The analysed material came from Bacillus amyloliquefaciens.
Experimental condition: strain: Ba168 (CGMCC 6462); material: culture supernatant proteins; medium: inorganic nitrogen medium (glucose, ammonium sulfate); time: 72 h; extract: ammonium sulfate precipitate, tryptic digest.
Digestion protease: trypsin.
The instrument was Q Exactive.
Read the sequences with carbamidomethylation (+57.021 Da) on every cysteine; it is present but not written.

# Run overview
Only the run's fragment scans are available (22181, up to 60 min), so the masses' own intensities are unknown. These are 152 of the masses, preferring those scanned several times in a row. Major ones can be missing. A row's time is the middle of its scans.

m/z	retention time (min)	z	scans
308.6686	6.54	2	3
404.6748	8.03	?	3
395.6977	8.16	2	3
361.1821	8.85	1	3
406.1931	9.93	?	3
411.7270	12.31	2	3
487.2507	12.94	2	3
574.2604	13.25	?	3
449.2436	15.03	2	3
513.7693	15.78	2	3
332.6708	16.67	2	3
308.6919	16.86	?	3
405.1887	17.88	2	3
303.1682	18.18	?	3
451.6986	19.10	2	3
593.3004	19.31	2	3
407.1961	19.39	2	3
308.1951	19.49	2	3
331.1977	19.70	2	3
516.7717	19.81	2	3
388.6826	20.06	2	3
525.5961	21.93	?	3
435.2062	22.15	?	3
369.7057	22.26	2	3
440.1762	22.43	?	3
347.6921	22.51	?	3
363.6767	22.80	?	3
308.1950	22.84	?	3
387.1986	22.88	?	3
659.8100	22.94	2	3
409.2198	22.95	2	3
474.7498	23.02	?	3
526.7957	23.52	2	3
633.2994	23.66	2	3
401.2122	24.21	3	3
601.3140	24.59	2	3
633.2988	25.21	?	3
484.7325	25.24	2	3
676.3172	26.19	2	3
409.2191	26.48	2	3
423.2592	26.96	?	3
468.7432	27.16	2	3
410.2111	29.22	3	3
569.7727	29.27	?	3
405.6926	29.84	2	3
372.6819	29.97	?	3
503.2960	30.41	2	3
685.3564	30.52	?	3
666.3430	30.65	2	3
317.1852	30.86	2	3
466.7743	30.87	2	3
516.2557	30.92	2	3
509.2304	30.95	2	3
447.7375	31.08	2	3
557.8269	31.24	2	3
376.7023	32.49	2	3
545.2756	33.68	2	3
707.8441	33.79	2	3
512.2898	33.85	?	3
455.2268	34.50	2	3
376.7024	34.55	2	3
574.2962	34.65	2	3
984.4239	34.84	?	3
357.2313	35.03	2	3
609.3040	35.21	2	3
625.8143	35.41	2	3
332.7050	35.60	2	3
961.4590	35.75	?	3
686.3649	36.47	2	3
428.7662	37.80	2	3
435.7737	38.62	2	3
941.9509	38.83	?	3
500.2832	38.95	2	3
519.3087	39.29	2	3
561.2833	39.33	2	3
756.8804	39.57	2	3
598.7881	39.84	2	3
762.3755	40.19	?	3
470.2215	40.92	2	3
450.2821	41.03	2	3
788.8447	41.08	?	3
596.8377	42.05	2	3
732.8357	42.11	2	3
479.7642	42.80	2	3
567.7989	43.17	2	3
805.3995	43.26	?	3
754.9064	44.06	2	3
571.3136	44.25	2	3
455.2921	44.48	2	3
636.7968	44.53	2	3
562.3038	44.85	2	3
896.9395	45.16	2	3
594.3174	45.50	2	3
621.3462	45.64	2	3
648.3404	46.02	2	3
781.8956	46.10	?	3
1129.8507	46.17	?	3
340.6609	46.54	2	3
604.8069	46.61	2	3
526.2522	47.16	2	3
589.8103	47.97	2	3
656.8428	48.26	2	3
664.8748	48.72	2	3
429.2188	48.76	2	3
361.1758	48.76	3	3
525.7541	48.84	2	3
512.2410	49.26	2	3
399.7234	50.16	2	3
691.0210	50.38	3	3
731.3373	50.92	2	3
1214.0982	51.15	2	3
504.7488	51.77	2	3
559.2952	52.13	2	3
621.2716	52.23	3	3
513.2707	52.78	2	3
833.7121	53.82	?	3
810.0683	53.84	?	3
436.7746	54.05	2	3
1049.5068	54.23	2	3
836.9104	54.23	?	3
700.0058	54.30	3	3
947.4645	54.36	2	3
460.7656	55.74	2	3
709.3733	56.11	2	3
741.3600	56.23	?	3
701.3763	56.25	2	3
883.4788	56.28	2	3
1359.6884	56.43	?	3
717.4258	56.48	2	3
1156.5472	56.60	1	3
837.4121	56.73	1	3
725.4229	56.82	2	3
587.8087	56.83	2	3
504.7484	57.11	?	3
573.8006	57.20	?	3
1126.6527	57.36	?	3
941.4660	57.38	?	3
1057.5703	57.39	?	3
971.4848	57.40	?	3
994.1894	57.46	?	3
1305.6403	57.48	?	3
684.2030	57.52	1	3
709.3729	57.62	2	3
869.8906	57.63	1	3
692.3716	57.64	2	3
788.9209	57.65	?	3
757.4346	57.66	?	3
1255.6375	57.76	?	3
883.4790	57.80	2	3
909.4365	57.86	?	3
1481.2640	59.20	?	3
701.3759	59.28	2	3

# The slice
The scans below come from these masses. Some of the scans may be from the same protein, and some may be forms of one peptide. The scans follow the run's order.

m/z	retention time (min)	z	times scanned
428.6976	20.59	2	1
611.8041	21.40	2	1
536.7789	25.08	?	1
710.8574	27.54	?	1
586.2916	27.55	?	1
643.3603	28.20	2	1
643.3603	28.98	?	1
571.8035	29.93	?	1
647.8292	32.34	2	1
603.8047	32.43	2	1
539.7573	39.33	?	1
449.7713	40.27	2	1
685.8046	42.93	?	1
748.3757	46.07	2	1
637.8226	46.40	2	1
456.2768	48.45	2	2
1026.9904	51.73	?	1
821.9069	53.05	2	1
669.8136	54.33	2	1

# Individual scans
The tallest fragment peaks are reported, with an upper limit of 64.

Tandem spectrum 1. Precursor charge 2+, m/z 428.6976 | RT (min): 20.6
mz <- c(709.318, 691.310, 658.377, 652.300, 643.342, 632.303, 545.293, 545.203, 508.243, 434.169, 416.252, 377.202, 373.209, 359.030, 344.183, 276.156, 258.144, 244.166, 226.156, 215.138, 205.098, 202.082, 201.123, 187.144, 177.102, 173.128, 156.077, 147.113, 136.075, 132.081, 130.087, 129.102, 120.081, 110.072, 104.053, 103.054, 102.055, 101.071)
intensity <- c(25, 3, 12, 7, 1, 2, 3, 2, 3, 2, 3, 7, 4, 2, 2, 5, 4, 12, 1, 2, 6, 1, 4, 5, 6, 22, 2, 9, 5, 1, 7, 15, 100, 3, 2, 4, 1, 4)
Peptide: unassigned

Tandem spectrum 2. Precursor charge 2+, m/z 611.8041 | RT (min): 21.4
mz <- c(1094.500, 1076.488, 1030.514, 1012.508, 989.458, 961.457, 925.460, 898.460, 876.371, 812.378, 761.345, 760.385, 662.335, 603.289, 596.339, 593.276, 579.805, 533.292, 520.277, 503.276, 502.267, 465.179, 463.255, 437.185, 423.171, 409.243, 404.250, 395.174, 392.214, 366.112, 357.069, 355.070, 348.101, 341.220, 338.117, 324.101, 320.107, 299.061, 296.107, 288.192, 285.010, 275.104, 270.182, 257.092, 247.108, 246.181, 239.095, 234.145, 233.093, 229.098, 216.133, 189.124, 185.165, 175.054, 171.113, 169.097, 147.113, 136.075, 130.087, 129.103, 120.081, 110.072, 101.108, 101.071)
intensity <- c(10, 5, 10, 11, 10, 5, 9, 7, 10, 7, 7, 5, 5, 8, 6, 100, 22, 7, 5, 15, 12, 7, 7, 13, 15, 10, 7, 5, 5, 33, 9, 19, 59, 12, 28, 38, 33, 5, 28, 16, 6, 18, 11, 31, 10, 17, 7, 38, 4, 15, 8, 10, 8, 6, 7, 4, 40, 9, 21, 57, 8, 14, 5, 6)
Peptide: KGDM[+15.9949]LEEGISK, probability 0.99
Peak labels:
| m/z | ion |
|---|---|
| 147.113 | y(1) |
| 234.145 | y(2) |
| 404.250 | y(4) |
| 533.292 | y(5) |
| 662.335 | y(6) |
| 1094.500 | y(10) |
| 876.371 | b(8) |
| 989.458 | b(9) |
| 1076.488 | b(10) |
| 129.103 | y(1)-H2O |
| 130.087 | y(1)-NH3 |
| 216.133 | y(2)-H2O |
| 169.097 | b(2)-NH3 |
| 812.378 | b(8)-CH4SO |
| 925.460 | b(9)-CH4SO |
| 101.108 | a(1) |
| 579.805 | prec-CH4SO²⁺ |
| 603.289 | prec-NH3²⁺ |

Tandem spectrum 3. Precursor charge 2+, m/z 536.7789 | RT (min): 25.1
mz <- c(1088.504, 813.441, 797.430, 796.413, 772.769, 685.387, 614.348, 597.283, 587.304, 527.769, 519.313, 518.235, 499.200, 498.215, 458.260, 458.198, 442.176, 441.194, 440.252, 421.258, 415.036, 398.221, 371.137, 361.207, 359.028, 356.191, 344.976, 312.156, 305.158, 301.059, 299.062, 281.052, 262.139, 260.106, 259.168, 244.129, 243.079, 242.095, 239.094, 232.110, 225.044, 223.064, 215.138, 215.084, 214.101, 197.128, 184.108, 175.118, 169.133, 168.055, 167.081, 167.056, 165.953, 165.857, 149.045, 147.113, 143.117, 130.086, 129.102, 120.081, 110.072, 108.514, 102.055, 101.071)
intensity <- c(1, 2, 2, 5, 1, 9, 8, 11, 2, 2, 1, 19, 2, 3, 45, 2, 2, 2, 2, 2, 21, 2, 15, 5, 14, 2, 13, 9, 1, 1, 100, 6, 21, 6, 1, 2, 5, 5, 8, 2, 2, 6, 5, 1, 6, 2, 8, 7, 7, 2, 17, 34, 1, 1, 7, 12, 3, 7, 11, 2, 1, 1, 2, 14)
Peptide: QMQAGVPVDK, probability 0.99
Peak labels:
| m/z | ion |
|---|---|
| 147.113 | y(1) |
| 262.139 | y(2) |
| 361.207 | y(3) |
| 458.260 | y(4) |
| 614.348 | y(6) |
| 685.387 | y(7) |
| 813.441 | y(8) |
| 260.106 | b(2) |
| 129.102 | y(1)-H2O |
| 130.086 | y(1)-NH3 |
| 244.129 | y(2)-H2O |
| 440.252 | y(4)-H2O |
| 796.413 | y(8)-NH3 |
| 398.221 | y(8)-H2O²⁺ |
| 242.095 | b(2)-H2O |
| 243.079 | b(2)-NH3 |
| 371.137 | b(3)-NH3 |
| 441.194 | b(4)-H2O |
| 442.176 | b(4)-NH3 |
| 498.215 | b(5)-H2O |
| 499.200 | b(5)-NH3 |
| 597.283 | b(6)-H2O |
| 101.071 | a(1) |
| 232.110 | a(2) |
| 527.769 | prec-H2O²⁺ |
| 312.156 | internal PVD |
| 356.191 | internal QAGV |

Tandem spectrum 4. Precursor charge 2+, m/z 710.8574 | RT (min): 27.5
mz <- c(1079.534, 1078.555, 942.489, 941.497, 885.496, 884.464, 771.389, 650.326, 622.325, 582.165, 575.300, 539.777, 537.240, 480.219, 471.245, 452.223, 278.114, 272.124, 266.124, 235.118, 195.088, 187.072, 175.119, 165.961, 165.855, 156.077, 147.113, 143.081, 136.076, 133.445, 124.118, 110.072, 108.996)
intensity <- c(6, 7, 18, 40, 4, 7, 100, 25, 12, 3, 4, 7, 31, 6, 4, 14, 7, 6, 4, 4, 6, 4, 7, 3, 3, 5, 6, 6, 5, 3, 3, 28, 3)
Peptide: AAEAHGIPHTFNR, probability 0.99
Peak labels:
| m/z | ion |
|---|---|
| 175.119 | y(1) |
| 771.389 | y(6) |
| 884.464 | y(7) |
| 941.497 | y(8) |
| 471.245 | y(8)²⁺ |
| 1078.555 | y(9) |
| 539.777 | y(9)²⁺ |
| 575.300 | y(10)²⁺ |
| 143.081 | b(2) |
| 272.124 | b(3) |
| 480.219 | b(5) |
| 537.240 | b(6) |
| 650.326 | b(7) |
| 452.223 | a(5) |
| 195.088 | internal HG |
| 235.118 | internal PH |
| 266.124 | internal AHG |
| 110.072 | Imm-H |

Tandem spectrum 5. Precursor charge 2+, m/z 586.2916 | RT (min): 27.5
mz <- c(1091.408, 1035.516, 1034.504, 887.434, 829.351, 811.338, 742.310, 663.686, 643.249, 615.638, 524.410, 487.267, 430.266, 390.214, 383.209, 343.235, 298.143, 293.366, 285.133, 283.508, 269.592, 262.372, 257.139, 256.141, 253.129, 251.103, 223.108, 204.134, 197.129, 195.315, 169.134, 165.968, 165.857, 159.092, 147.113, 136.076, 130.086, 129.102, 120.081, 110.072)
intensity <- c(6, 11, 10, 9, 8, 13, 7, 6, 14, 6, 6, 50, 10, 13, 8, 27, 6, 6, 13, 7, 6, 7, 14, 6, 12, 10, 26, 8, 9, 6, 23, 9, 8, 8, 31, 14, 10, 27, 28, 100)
Peptide: HFEDNVSPVK, probability 0.99
Peak labels:
| m/z | ion |
|---|---|
| 147.113 | y(1) |
| 343.235 | y(3) |
| 430.266 | y(4) |
| 887.434 | y(8) |
| 1034.504 | y(9) |
| 285.133 | b(2) |
| 643.249 | b(5) |
| 742.310 | b(6) |
| 829.351 | b(7) |
| 129.102 | y(1)-H2O |
| 130.086 | y(1)-NH3 |
| 811.338 | b(7)-H2O |
| 257.139 | a(2) |
| 169.134 | internal PV-CO |
| 197.129 | internal PV |
| 110.072 | Imm-H |
| 120.081 | Imm-F |

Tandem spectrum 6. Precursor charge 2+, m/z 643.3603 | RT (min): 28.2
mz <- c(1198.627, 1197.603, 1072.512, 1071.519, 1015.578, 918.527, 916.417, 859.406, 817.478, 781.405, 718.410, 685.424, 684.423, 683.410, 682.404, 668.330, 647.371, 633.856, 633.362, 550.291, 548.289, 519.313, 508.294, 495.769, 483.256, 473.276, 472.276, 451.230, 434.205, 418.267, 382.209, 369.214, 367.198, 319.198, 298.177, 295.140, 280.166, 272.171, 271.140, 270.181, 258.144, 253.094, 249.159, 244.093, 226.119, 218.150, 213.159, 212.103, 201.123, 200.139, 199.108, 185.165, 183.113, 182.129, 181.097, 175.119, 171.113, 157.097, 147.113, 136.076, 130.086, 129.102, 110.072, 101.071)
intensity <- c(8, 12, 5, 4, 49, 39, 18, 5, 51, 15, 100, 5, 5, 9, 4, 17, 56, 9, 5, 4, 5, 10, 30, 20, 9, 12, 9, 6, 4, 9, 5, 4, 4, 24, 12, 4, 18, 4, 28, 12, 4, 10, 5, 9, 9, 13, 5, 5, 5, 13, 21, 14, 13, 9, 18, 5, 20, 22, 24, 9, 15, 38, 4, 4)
Peptide: VGNPTVAGATVTAK, probability 0.99
Peak labels:
| m/z | ion |
|---|---|
| 147.113 | y(1) |
| 218.150 | y(2) |
| 319.198 | y(3) |
| 418.267 | y(4) |
| 519.313 | y(5) |
| 647.371 | y(7) |
| 718.410 | y(8) |
| 817.478 | y(9) |
| 918.527 | y(10) |
| 1015.578 | y(11) |
| 508.294 | y(11)²⁺ |
| 157.097 | b(2) |
| 271.140 | b(3) |
| 130.086 | y(1)-NH3 |
| 200.139 | y(2)-H2O |
| 201.123 | y(2)-NH3 |
| 451.230 | b(5)-H2O |
| 129.102 | a(2) |
| 171.113 | internal VA |
| 181.097 | internal PT-H2O |
| 199.108 | internal PT |
| 212.103 | internal NP |
| 280.166 | internal PTV-H2O |
| 298.177 | internal PTV |
| 369.214 | internal PTVA |

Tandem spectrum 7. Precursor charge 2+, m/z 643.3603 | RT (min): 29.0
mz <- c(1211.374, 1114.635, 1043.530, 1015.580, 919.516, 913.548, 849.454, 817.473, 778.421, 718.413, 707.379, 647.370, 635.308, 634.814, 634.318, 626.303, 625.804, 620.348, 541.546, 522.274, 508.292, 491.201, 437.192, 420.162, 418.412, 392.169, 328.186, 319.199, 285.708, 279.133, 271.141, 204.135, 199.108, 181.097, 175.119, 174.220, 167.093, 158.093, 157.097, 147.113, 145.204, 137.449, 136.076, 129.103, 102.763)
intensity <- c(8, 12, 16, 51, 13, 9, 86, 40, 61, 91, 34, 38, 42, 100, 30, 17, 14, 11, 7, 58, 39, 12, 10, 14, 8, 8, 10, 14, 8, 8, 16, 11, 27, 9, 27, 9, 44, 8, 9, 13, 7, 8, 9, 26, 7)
Same precursor as scan 6. Shared peaks include scan 6's b(3), y(1), y(3), y(7), y(8), y(9), y(11) and y(11)²⁺.
Peptide: VGNPTVAGATVTAK, probability 0.99
Peak labels:
| m/z | ion |
|---|---|
| 147.113 | y(1) |
| 319.199 | y(3) |
| 647.370 | y(7) |
| 718.413 | y(8) |
| 817.473 | y(9) |
| 1015.580 | y(11) |
| 508.292 | y(11)²⁺ |
| 157.097 | b(2) |
| 271.141 | b(3) |
| 129.103 | a(2) |

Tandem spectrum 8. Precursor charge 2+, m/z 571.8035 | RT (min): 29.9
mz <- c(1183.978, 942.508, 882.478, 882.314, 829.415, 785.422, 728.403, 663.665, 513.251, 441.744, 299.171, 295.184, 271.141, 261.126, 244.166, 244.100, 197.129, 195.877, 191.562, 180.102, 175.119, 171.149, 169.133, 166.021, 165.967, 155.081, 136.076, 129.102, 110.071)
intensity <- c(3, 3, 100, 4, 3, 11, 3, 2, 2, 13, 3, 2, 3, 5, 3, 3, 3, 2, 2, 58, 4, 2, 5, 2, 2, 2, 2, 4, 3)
Peptide: LM[+15.9949]PGGVNSPVR, probability 0.90
Peak labels:
| m/z | ion |
|---|---|
| 175.119 | y(1) |
| 728.403 | y(7) |
| 785.422 | y(8) |
| 882.478 | y(9) |
| 441.744 | y(9)²⁺ |
| 261.126 | b(2) |
| 197.129 | b(2)-CH4SO |
| 155.081 | internal PG |
| 271.141 | internal GVN |

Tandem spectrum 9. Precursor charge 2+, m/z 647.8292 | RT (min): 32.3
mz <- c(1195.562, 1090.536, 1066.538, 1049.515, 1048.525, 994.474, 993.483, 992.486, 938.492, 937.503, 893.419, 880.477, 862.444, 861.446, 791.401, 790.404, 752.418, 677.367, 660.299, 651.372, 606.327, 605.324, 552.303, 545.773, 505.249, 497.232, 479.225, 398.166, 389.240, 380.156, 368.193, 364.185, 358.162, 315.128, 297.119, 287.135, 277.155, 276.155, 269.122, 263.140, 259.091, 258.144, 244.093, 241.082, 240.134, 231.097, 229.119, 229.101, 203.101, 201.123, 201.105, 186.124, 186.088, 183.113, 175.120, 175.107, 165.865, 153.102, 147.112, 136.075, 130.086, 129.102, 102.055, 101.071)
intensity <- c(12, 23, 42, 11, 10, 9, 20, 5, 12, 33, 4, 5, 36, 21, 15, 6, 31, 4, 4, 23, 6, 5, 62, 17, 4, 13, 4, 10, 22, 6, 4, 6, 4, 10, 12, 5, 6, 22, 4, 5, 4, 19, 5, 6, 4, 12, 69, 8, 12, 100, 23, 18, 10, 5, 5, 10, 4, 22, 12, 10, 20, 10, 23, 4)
Peptide: VEEGQTVYIEK, probability 0.99
Peak labels:
| m/z | ion |
|---|---|
| 147.112 | y(1) |
| 276.155 | y(2) |
| 389.240 | y(3) |
| 552.303 | y(4) |
| 651.372 | y(5) |
| 752.418 | y(6) |
| 880.477 | y(7) |
| 937.503 | y(8) |
| 1066.538 | y(9) |
| 229.119 | b(2) |
| 358.162 | b(3) |
| 129.102 | y(1)-H2O |
| 130.086 | y(1)-NH3 |
| 258.144 | y(2)-H2O |
| 1048.525 | y(9)-H2O |
| 1049.515 | y(9)-NH3 |
| 201.123 | a(2) |
| 186.088 | internal GQ |
| 231.097 | internal EE-CO |
| 241.082 | internal EE-H2O |
| 259.091 | internal EE |
| 263.140 | internal VY |
| 277.155 | internal YI |
| 287.135 | internal GQT |
| 297.119 | internal EGQ-H2O |
| 315.128 | internal EGQ |
| 364.185 | internal TVY |
| 101.071 | Imm-Q |
| 102.055 | Imm-E |
| 136.075 | Imm-Y |
Likely also present: TTPMANASTIER (2+, m/z 646.32): y(1) 175.120, b(2) 203.101, y(5) 605.324, y(7) 790.404, y(8) 861.446, y(9) 992.486

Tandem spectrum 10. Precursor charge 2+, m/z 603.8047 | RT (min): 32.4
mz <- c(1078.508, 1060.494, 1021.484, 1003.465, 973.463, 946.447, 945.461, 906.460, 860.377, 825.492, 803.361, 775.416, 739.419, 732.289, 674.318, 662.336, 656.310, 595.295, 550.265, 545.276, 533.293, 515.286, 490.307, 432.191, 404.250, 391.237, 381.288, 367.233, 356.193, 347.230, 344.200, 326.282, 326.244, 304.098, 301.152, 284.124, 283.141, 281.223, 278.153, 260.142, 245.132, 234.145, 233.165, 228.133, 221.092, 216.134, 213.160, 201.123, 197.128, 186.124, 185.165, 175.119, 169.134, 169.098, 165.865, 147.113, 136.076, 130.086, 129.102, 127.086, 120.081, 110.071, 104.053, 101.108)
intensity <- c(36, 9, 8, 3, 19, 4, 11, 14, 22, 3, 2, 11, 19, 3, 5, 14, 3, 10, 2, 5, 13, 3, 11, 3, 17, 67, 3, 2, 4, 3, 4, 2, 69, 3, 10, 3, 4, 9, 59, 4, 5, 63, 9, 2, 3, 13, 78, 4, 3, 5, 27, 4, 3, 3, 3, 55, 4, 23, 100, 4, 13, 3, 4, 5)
Against scan 2, this peptide measures about 16.00 Da lighter. The peaks in common include scan 2's y(1), y(2), y(4), y(5) and y(6). Shifted by that mass: scan 2's b(8) to 860.377, b(9) to 973.463, b(10) to 1060.494, y(10) to 1078.508.
Peptide: KGDMLEEGISK, probability 0.99
Peak labels:
| m/z | ion |
|---|---|
| 147.113 | y(1) |
| 234.145 | y(2) |
| 347.230 | y(3) |
| 404.250 | y(4) |
| 533.293 | y(5) |
| 662.336 | y(6) |
| 775.416 | y(7) |
| 906.460 | y(8) |
| 1021.484 | y(9) |
| 1078.508 | y(10) |
| 186.124 | b(2) |
| 301.152 | b(3) |
| 432.191 | b(4) |
| 545.276 | b(5) |
| 674.318 | b(6) |
| 803.361 | b(7) |
| 860.377 | b(8) |
| 973.463 | b(9) |
| 1060.494 | b(10) |
| 129.102 | y(1)-H2O |
| 130.086 | y(1)-NH3 |
| 216.134 | y(2)-H2O |
| 515.286 | y(5)-H2O |
| 169.098 | b(2)-NH3 |
| 283.141 | b(3)-H2O |
| 284.124 | b(3)-NH3 |
| 656.310 | b(6)-H2O |
| 101.108 | a(1) |
| 595.295 | prec-NH3²⁺ |
| 201.123 | internal IS |
| 245.132 | internal ML |
| 304.098 | internal GDM |
| 104.053 | Imm-M |

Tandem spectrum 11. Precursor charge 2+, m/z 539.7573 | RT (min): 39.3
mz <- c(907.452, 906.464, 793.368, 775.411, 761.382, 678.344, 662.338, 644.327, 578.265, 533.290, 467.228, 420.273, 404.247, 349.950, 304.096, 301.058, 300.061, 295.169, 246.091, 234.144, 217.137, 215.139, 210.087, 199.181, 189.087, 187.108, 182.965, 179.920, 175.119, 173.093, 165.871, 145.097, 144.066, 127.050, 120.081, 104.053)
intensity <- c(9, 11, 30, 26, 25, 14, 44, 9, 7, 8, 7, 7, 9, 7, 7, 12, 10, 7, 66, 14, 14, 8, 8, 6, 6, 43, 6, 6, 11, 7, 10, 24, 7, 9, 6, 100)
Compared with scan 10, the neutral mass is about 128.09 Da lighter. Recurring here: scan 10's y(2), y(4), y(5), y(6), y(7) and y(8). Moved by the same mass: that scan's b(4) to 304.096 (b(3) here).
Peptide: GDMLEEGISK, probability 0.99
Peak labels:
| m/z | ion |
|---|---|
| 234.144 | y(2) |
| 404.247 | y(4) |
| 533.290 | y(5) |
| 662.338 | y(6) |
| 775.411 | y(7) |
| 906.464 | y(8) |
| 304.096 | b(3) |
| 644.327 | y(6)-H2O |
| 104.053 | Imm-M |

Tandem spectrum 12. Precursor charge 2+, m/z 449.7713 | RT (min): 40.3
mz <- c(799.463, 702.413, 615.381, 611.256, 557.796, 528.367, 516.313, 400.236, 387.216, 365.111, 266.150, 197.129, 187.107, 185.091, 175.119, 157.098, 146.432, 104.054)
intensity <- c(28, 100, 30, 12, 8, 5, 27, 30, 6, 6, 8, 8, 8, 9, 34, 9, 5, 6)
Peptide: VPSVEIVR, probability 0.99
Peak labels:
| m/z | ion |
|---|---|
| 175.119 | y(1) |
| 516.313 | y(4) |
| 615.381 | y(5) |
| 702.413 | y(6) |
| 799.463 | y(7) |
| 400.236 | y(7)²⁺ |
| 197.129 | b(2) |
| 266.150 | b(3)-H2O |
| 157.098 | internal PS-CO |
| 185.091 | internal PS |
| 187.107 | internal SV |

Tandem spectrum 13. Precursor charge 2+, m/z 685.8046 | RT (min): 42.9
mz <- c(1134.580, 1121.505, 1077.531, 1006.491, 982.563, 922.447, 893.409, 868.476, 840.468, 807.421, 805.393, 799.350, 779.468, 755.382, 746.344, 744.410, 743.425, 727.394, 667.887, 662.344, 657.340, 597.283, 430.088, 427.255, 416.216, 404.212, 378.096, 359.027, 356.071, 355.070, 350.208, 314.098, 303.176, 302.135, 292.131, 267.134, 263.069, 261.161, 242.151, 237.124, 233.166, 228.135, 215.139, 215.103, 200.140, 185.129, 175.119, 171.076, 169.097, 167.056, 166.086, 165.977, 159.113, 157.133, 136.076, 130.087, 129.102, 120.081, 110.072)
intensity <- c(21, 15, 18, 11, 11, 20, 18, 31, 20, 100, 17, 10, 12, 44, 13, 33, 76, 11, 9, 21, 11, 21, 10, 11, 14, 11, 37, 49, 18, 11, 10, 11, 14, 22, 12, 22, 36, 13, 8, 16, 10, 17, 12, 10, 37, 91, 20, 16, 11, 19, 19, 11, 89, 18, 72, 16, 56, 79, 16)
Peptide: SVDM[+15.9949]DPIFM[+15.9949]QR, probability 0.98
Peak labels:
| m/z | ion |
|---|---|
| 175.119 | y(1) |
| 303.176 | y(2) |
| 597.283 | y(4) |
| 807.421 | y(6) |
| 404.212 | y(6)²⁺ |
| 922.447 | y(7) |
| 302.135 | b(3) |
| 743.425 | y(6)-CH4SO |
| 169.097 | b(2)-H2O |
| 159.113 | a(2) |
| 378.096 | internal DM[+15.9949]D |
| 120.081 | Imm-F |

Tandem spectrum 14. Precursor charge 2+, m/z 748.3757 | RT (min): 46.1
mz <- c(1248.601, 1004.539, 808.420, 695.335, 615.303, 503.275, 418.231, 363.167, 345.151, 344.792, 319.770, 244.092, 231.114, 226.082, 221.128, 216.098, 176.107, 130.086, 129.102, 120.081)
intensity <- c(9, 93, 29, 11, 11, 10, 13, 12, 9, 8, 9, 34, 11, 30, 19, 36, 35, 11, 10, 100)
Peptide: FTNEPVINYEAAK, probability 0.90
Peak labels:
| m/z | ion |
|---|---|
| 418.231 | y(4) |
| 695.335 | y(6) |
| 808.420 | y(7) |
| 1004.539 | y(9) |
| 363.167 | b(3) |
| 129.102 | y(1)-H2O |
| 130.086 | y(1)-NH3 |
| 231.114 | b(2)-H2O |
| 221.128 | a(2) |
| 216.098 | internal TN |
| 226.082 | internal NE-H2O |
| 244.092 | internal NE |
| 120.081 | Imm-F |

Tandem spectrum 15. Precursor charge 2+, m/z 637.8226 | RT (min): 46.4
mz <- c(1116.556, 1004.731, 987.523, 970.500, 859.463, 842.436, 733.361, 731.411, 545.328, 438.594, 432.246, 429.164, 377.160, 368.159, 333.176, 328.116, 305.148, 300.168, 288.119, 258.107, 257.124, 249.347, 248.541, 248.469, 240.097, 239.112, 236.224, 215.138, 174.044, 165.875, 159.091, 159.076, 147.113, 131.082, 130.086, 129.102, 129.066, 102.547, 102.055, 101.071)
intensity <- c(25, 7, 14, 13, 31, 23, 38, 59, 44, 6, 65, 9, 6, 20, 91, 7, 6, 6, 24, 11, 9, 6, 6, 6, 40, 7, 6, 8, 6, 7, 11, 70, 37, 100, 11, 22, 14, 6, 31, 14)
Peptide: SAEQQWLVGEK, probability 0.99
Peak labels:
| m/z | ion |
|---|---|
| 147.113 | y(1) |
| 333.176 | y(3) |
| 432.246 | y(4) |
| 545.328 | y(5) |
| 731.411 | y(6) |
| 859.463 | y(7) |
| 987.523 | y(8) |
| 159.076 | b(2) |
| 288.119 | b(3) |
| 129.102 | y(1)-H2O |
| 130.086 | y(1)-NH3 |
| 842.436 | y(7)-NH3 |
| 970.500 | y(8)-NH3 |
| 131.082 | a(2) |
| 240.097 | internal EQ-H2O |
| 257.124 | internal QQ |
| 258.107 | internal EQ |
| 300.168 | internal WL |
| 101.071 | Imm-Q |
| 102.055 | Imm-E |
| 159.091 | Imm-W |

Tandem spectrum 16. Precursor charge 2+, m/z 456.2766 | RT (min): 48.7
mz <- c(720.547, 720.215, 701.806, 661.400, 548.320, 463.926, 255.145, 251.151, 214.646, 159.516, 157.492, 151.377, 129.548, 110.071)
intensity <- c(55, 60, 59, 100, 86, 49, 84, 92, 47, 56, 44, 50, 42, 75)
Peptide: LHIYLPR, probability 0.55; anything else, probability 0.45
Peak labels:
| m/z | ion |
|---|---|
| 548.320 | y(4) |
| 661.400 | y(5) |
| 251.151 | b(2) |
| 255.145 | y(2)-NH3 |
| 110.071 | Imm-H |

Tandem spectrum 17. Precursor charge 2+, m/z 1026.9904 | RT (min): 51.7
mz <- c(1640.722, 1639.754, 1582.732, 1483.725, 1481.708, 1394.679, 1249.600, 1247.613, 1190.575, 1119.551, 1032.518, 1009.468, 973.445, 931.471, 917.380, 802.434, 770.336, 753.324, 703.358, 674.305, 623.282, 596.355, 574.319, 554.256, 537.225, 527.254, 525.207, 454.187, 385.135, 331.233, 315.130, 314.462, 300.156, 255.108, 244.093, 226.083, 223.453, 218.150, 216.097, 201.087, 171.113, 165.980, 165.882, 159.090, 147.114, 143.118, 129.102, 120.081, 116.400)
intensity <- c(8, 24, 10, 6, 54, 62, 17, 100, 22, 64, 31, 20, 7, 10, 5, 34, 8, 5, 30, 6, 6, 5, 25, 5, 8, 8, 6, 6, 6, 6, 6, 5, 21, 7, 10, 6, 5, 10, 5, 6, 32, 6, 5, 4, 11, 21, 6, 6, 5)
Peptide: VAENGTSFGASTEVENELAK, probability 0.99
Peak labels:
| m/z | ion |
|---|---|
| 147.114 | y(1) |
| 218.150 | y(2) |
| 331.233 | y(3) |
| 574.319 | y(5) |
| 703.358 | y(6) |
| 802.434 | y(7) |
| 931.471 | y(8) |
| 1032.518 | y(9) |
| 1119.551 | y(10) |
| 1190.575 | y(11) |
| 1247.613 | y(12) |
| 1394.679 | y(13) |
| 1481.708 | y(14) |
| 1582.732 | y(15) |
| 1639.754 | y(16) |
| 171.113 | b(2) |
| 300.156 | b(3) |
| 129.102 | y(1)-H2O |
| 454.187 | b(5)-NH3 |
| 554.256 | b(6)-H2O |
| 143.118 | a(2) |
| 201.087 | internal AE |
| 216.097 | internal GAS |
| 226.083 | internal EN-H2O |
| 244.093 | internal EN |
| 315.130 | internal AEN |
| 120.081 | Imm-F |

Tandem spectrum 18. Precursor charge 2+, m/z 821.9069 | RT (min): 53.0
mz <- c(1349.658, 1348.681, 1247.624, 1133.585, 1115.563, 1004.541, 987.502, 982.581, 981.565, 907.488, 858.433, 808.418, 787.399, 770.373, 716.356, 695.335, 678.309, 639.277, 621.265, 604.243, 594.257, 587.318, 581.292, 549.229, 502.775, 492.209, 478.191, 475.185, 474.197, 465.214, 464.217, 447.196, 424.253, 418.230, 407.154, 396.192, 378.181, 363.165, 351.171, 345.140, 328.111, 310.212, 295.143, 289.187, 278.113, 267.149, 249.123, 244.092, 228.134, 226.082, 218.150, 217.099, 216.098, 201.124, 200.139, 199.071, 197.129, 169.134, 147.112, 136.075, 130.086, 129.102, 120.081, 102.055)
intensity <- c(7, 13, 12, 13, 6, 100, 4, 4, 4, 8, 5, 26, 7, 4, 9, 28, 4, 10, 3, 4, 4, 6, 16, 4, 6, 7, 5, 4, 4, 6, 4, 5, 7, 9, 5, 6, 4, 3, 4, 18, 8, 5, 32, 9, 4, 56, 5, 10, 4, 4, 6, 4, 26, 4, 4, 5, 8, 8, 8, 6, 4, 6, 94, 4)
Relative to scan 14, this peptide measures about 147.06 Da heavier. The peaks in common include that scan's y(4), y(6), y(7) and y(9).
Peptide: FFTNEPVINYEAAK, probability 0.99
Peak labels:
| m/z | ion |
|---|---|
| 147.112 | y(1) |
| 218.150 | y(2) |
| 289.187 | y(3) |
| 418.230 | y(4) |
| 581.292 | y(5) |
| 695.335 | y(6) |
| 808.418 | y(7) |
| 907.488 | y(8) |
| 1004.541 | y(9) |
| 502.775 | y(9)²⁺ |
| 1133.585 | y(10) |
| 1247.624 | y(11) |
| 1348.681 | y(12) |
| 295.143 | b(2) |
| 396.192 | b(3) |
| 639.277 | b(5) |
| 129.102 | y(1)-H2O |
| 130.086 | y(1)-NH3 |
| 200.139 | y(2)-H2O |
| 201.124 | y(2)-NH3 |
| 678.309 | y(6)-NH3 |
| 1115.563 | y(10)-H2O |
| 378.181 | b(3)-H2O |
| 621.265 | b(5)-H2O |
| 267.149 | a(2) |
| 169.134 | internal PV-CO |
| 197.129 | internal PV |
| 216.098 | internal TN |
| 226.082 | internal NE-H2O |
| 228.134 | internal IN |
| 244.092 | internal NE |
| 249.123 | internal FT |
| 278.113 | internal NY |
| 310.212 | internal PVI |
| 345.140 | internal TNE |
| 363.165 | internal FTN |
| 407.154 | internal NYE |
| 424.253 | internal PVIN |
| 478.191 | internal NYEA |
| 492.209 | internal FTNE |
| 587.318 | internal PVINY |
| 102.055 | Imm-E |
| 120.081 | Imm-F |
| 136.075 | Imm-Y |
| 217.099 | internal TN isotope |

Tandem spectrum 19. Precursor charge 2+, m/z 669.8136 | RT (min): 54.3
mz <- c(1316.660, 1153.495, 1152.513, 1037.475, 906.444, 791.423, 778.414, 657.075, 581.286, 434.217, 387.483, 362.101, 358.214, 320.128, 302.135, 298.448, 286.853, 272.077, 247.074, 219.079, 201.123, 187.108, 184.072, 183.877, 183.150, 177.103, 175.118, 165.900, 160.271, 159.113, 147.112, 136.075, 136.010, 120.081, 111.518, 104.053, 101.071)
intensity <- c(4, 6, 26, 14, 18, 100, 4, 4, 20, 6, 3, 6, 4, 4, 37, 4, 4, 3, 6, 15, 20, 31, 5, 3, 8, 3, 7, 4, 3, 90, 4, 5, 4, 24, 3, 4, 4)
Peptide: SVDMDPIFMQR, probability 0.99
Peak labels:
| m/z | ion |
|---|---|
| 175.118 | y(1) |
| 434.217 | y(3) |
| 581.286 | y(4) |
| 791.423 | y(6) |
| 906.444 | y(7) |
| 1037.475 | y(8) |
| 1152.513 | y(9) |
| 187.108 | b(2) |
| 302.135 | b(3) |
| 159.113 | a(2) |
| 219.079 | internal DM-CO |
| 247.074 | internal DM |
| 358.214 | internal PIF |
| 362.101 | internal DMD |
| 101.071 | Imm-Q |
| 104.053 | Imm-M |
| 120.081 | Imm-F |

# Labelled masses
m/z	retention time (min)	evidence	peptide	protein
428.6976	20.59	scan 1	not assigned	-
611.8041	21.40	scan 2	KGDM[+15.9949]LEEGISK	hemL
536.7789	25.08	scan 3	QMQAGVPVDK	C40 family peptidase (A0AAP3YCR4)
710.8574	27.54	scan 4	AAEAHGIPHTFNR	a variant or close relative of hemL
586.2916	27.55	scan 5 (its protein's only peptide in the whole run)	HFEDNVSPVK	Nucleotide excision repair endonuclease (A0AAP7TBV7) (rests on one peptide)
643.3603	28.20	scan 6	VGNPTVAGATVTAK	rplU
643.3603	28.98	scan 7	VGNPTVAGATVTAK	rplU
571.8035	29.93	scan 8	LM[+15.9949]PGGVNSPVR	hemL
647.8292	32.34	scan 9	VEEGQTVYIEK	rplU
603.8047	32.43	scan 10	KGDMLEEGISK	hemL
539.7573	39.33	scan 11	GDMLEEGISK	hemL
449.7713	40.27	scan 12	VPSVEIVR	hemL
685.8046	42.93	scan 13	SVDM[+15.9949]DPIFM[+15.9949]QR	hemL
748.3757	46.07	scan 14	FTNEPVINYEAAK	hemL
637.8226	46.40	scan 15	SAEQQWLVGEK	C40 family peptidase (A0AAP3YCR4)
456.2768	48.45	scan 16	LHIYLPR (uncertain)	C40 family peptidase (A0AAP3YCR4), if the peptide is right
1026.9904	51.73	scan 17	VAENGTSFGASTEVENELAK	hemL
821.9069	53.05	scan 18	FFTNEPVINYEAAK	hemL
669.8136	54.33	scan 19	SVDMDPIFMQR	hemL

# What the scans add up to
- Scans 2, 4, 8, 10, 11, 12, 13, 14, 17, 18 and 19: 9 peptides of Glutamate-1-semialdehyde 2,1-aminomutase (hemL, A0AAP3YBV1) or of its close relatives.
- Scans 3 and 15: 2 peptides of C40 family peptidase (PV946_06015, A0AAP3YCR4). These scans cover residues 212-222 and 344-353 of its 411 residues. Scan 16 may belong here too.
- Scans 6, 7 and 9: 2 peptides of Large ribosomal subunit protein bL21 (rplU, A0A0D7XVE0). These scans cover residues 14-24 and 48-61 of its 102 residues.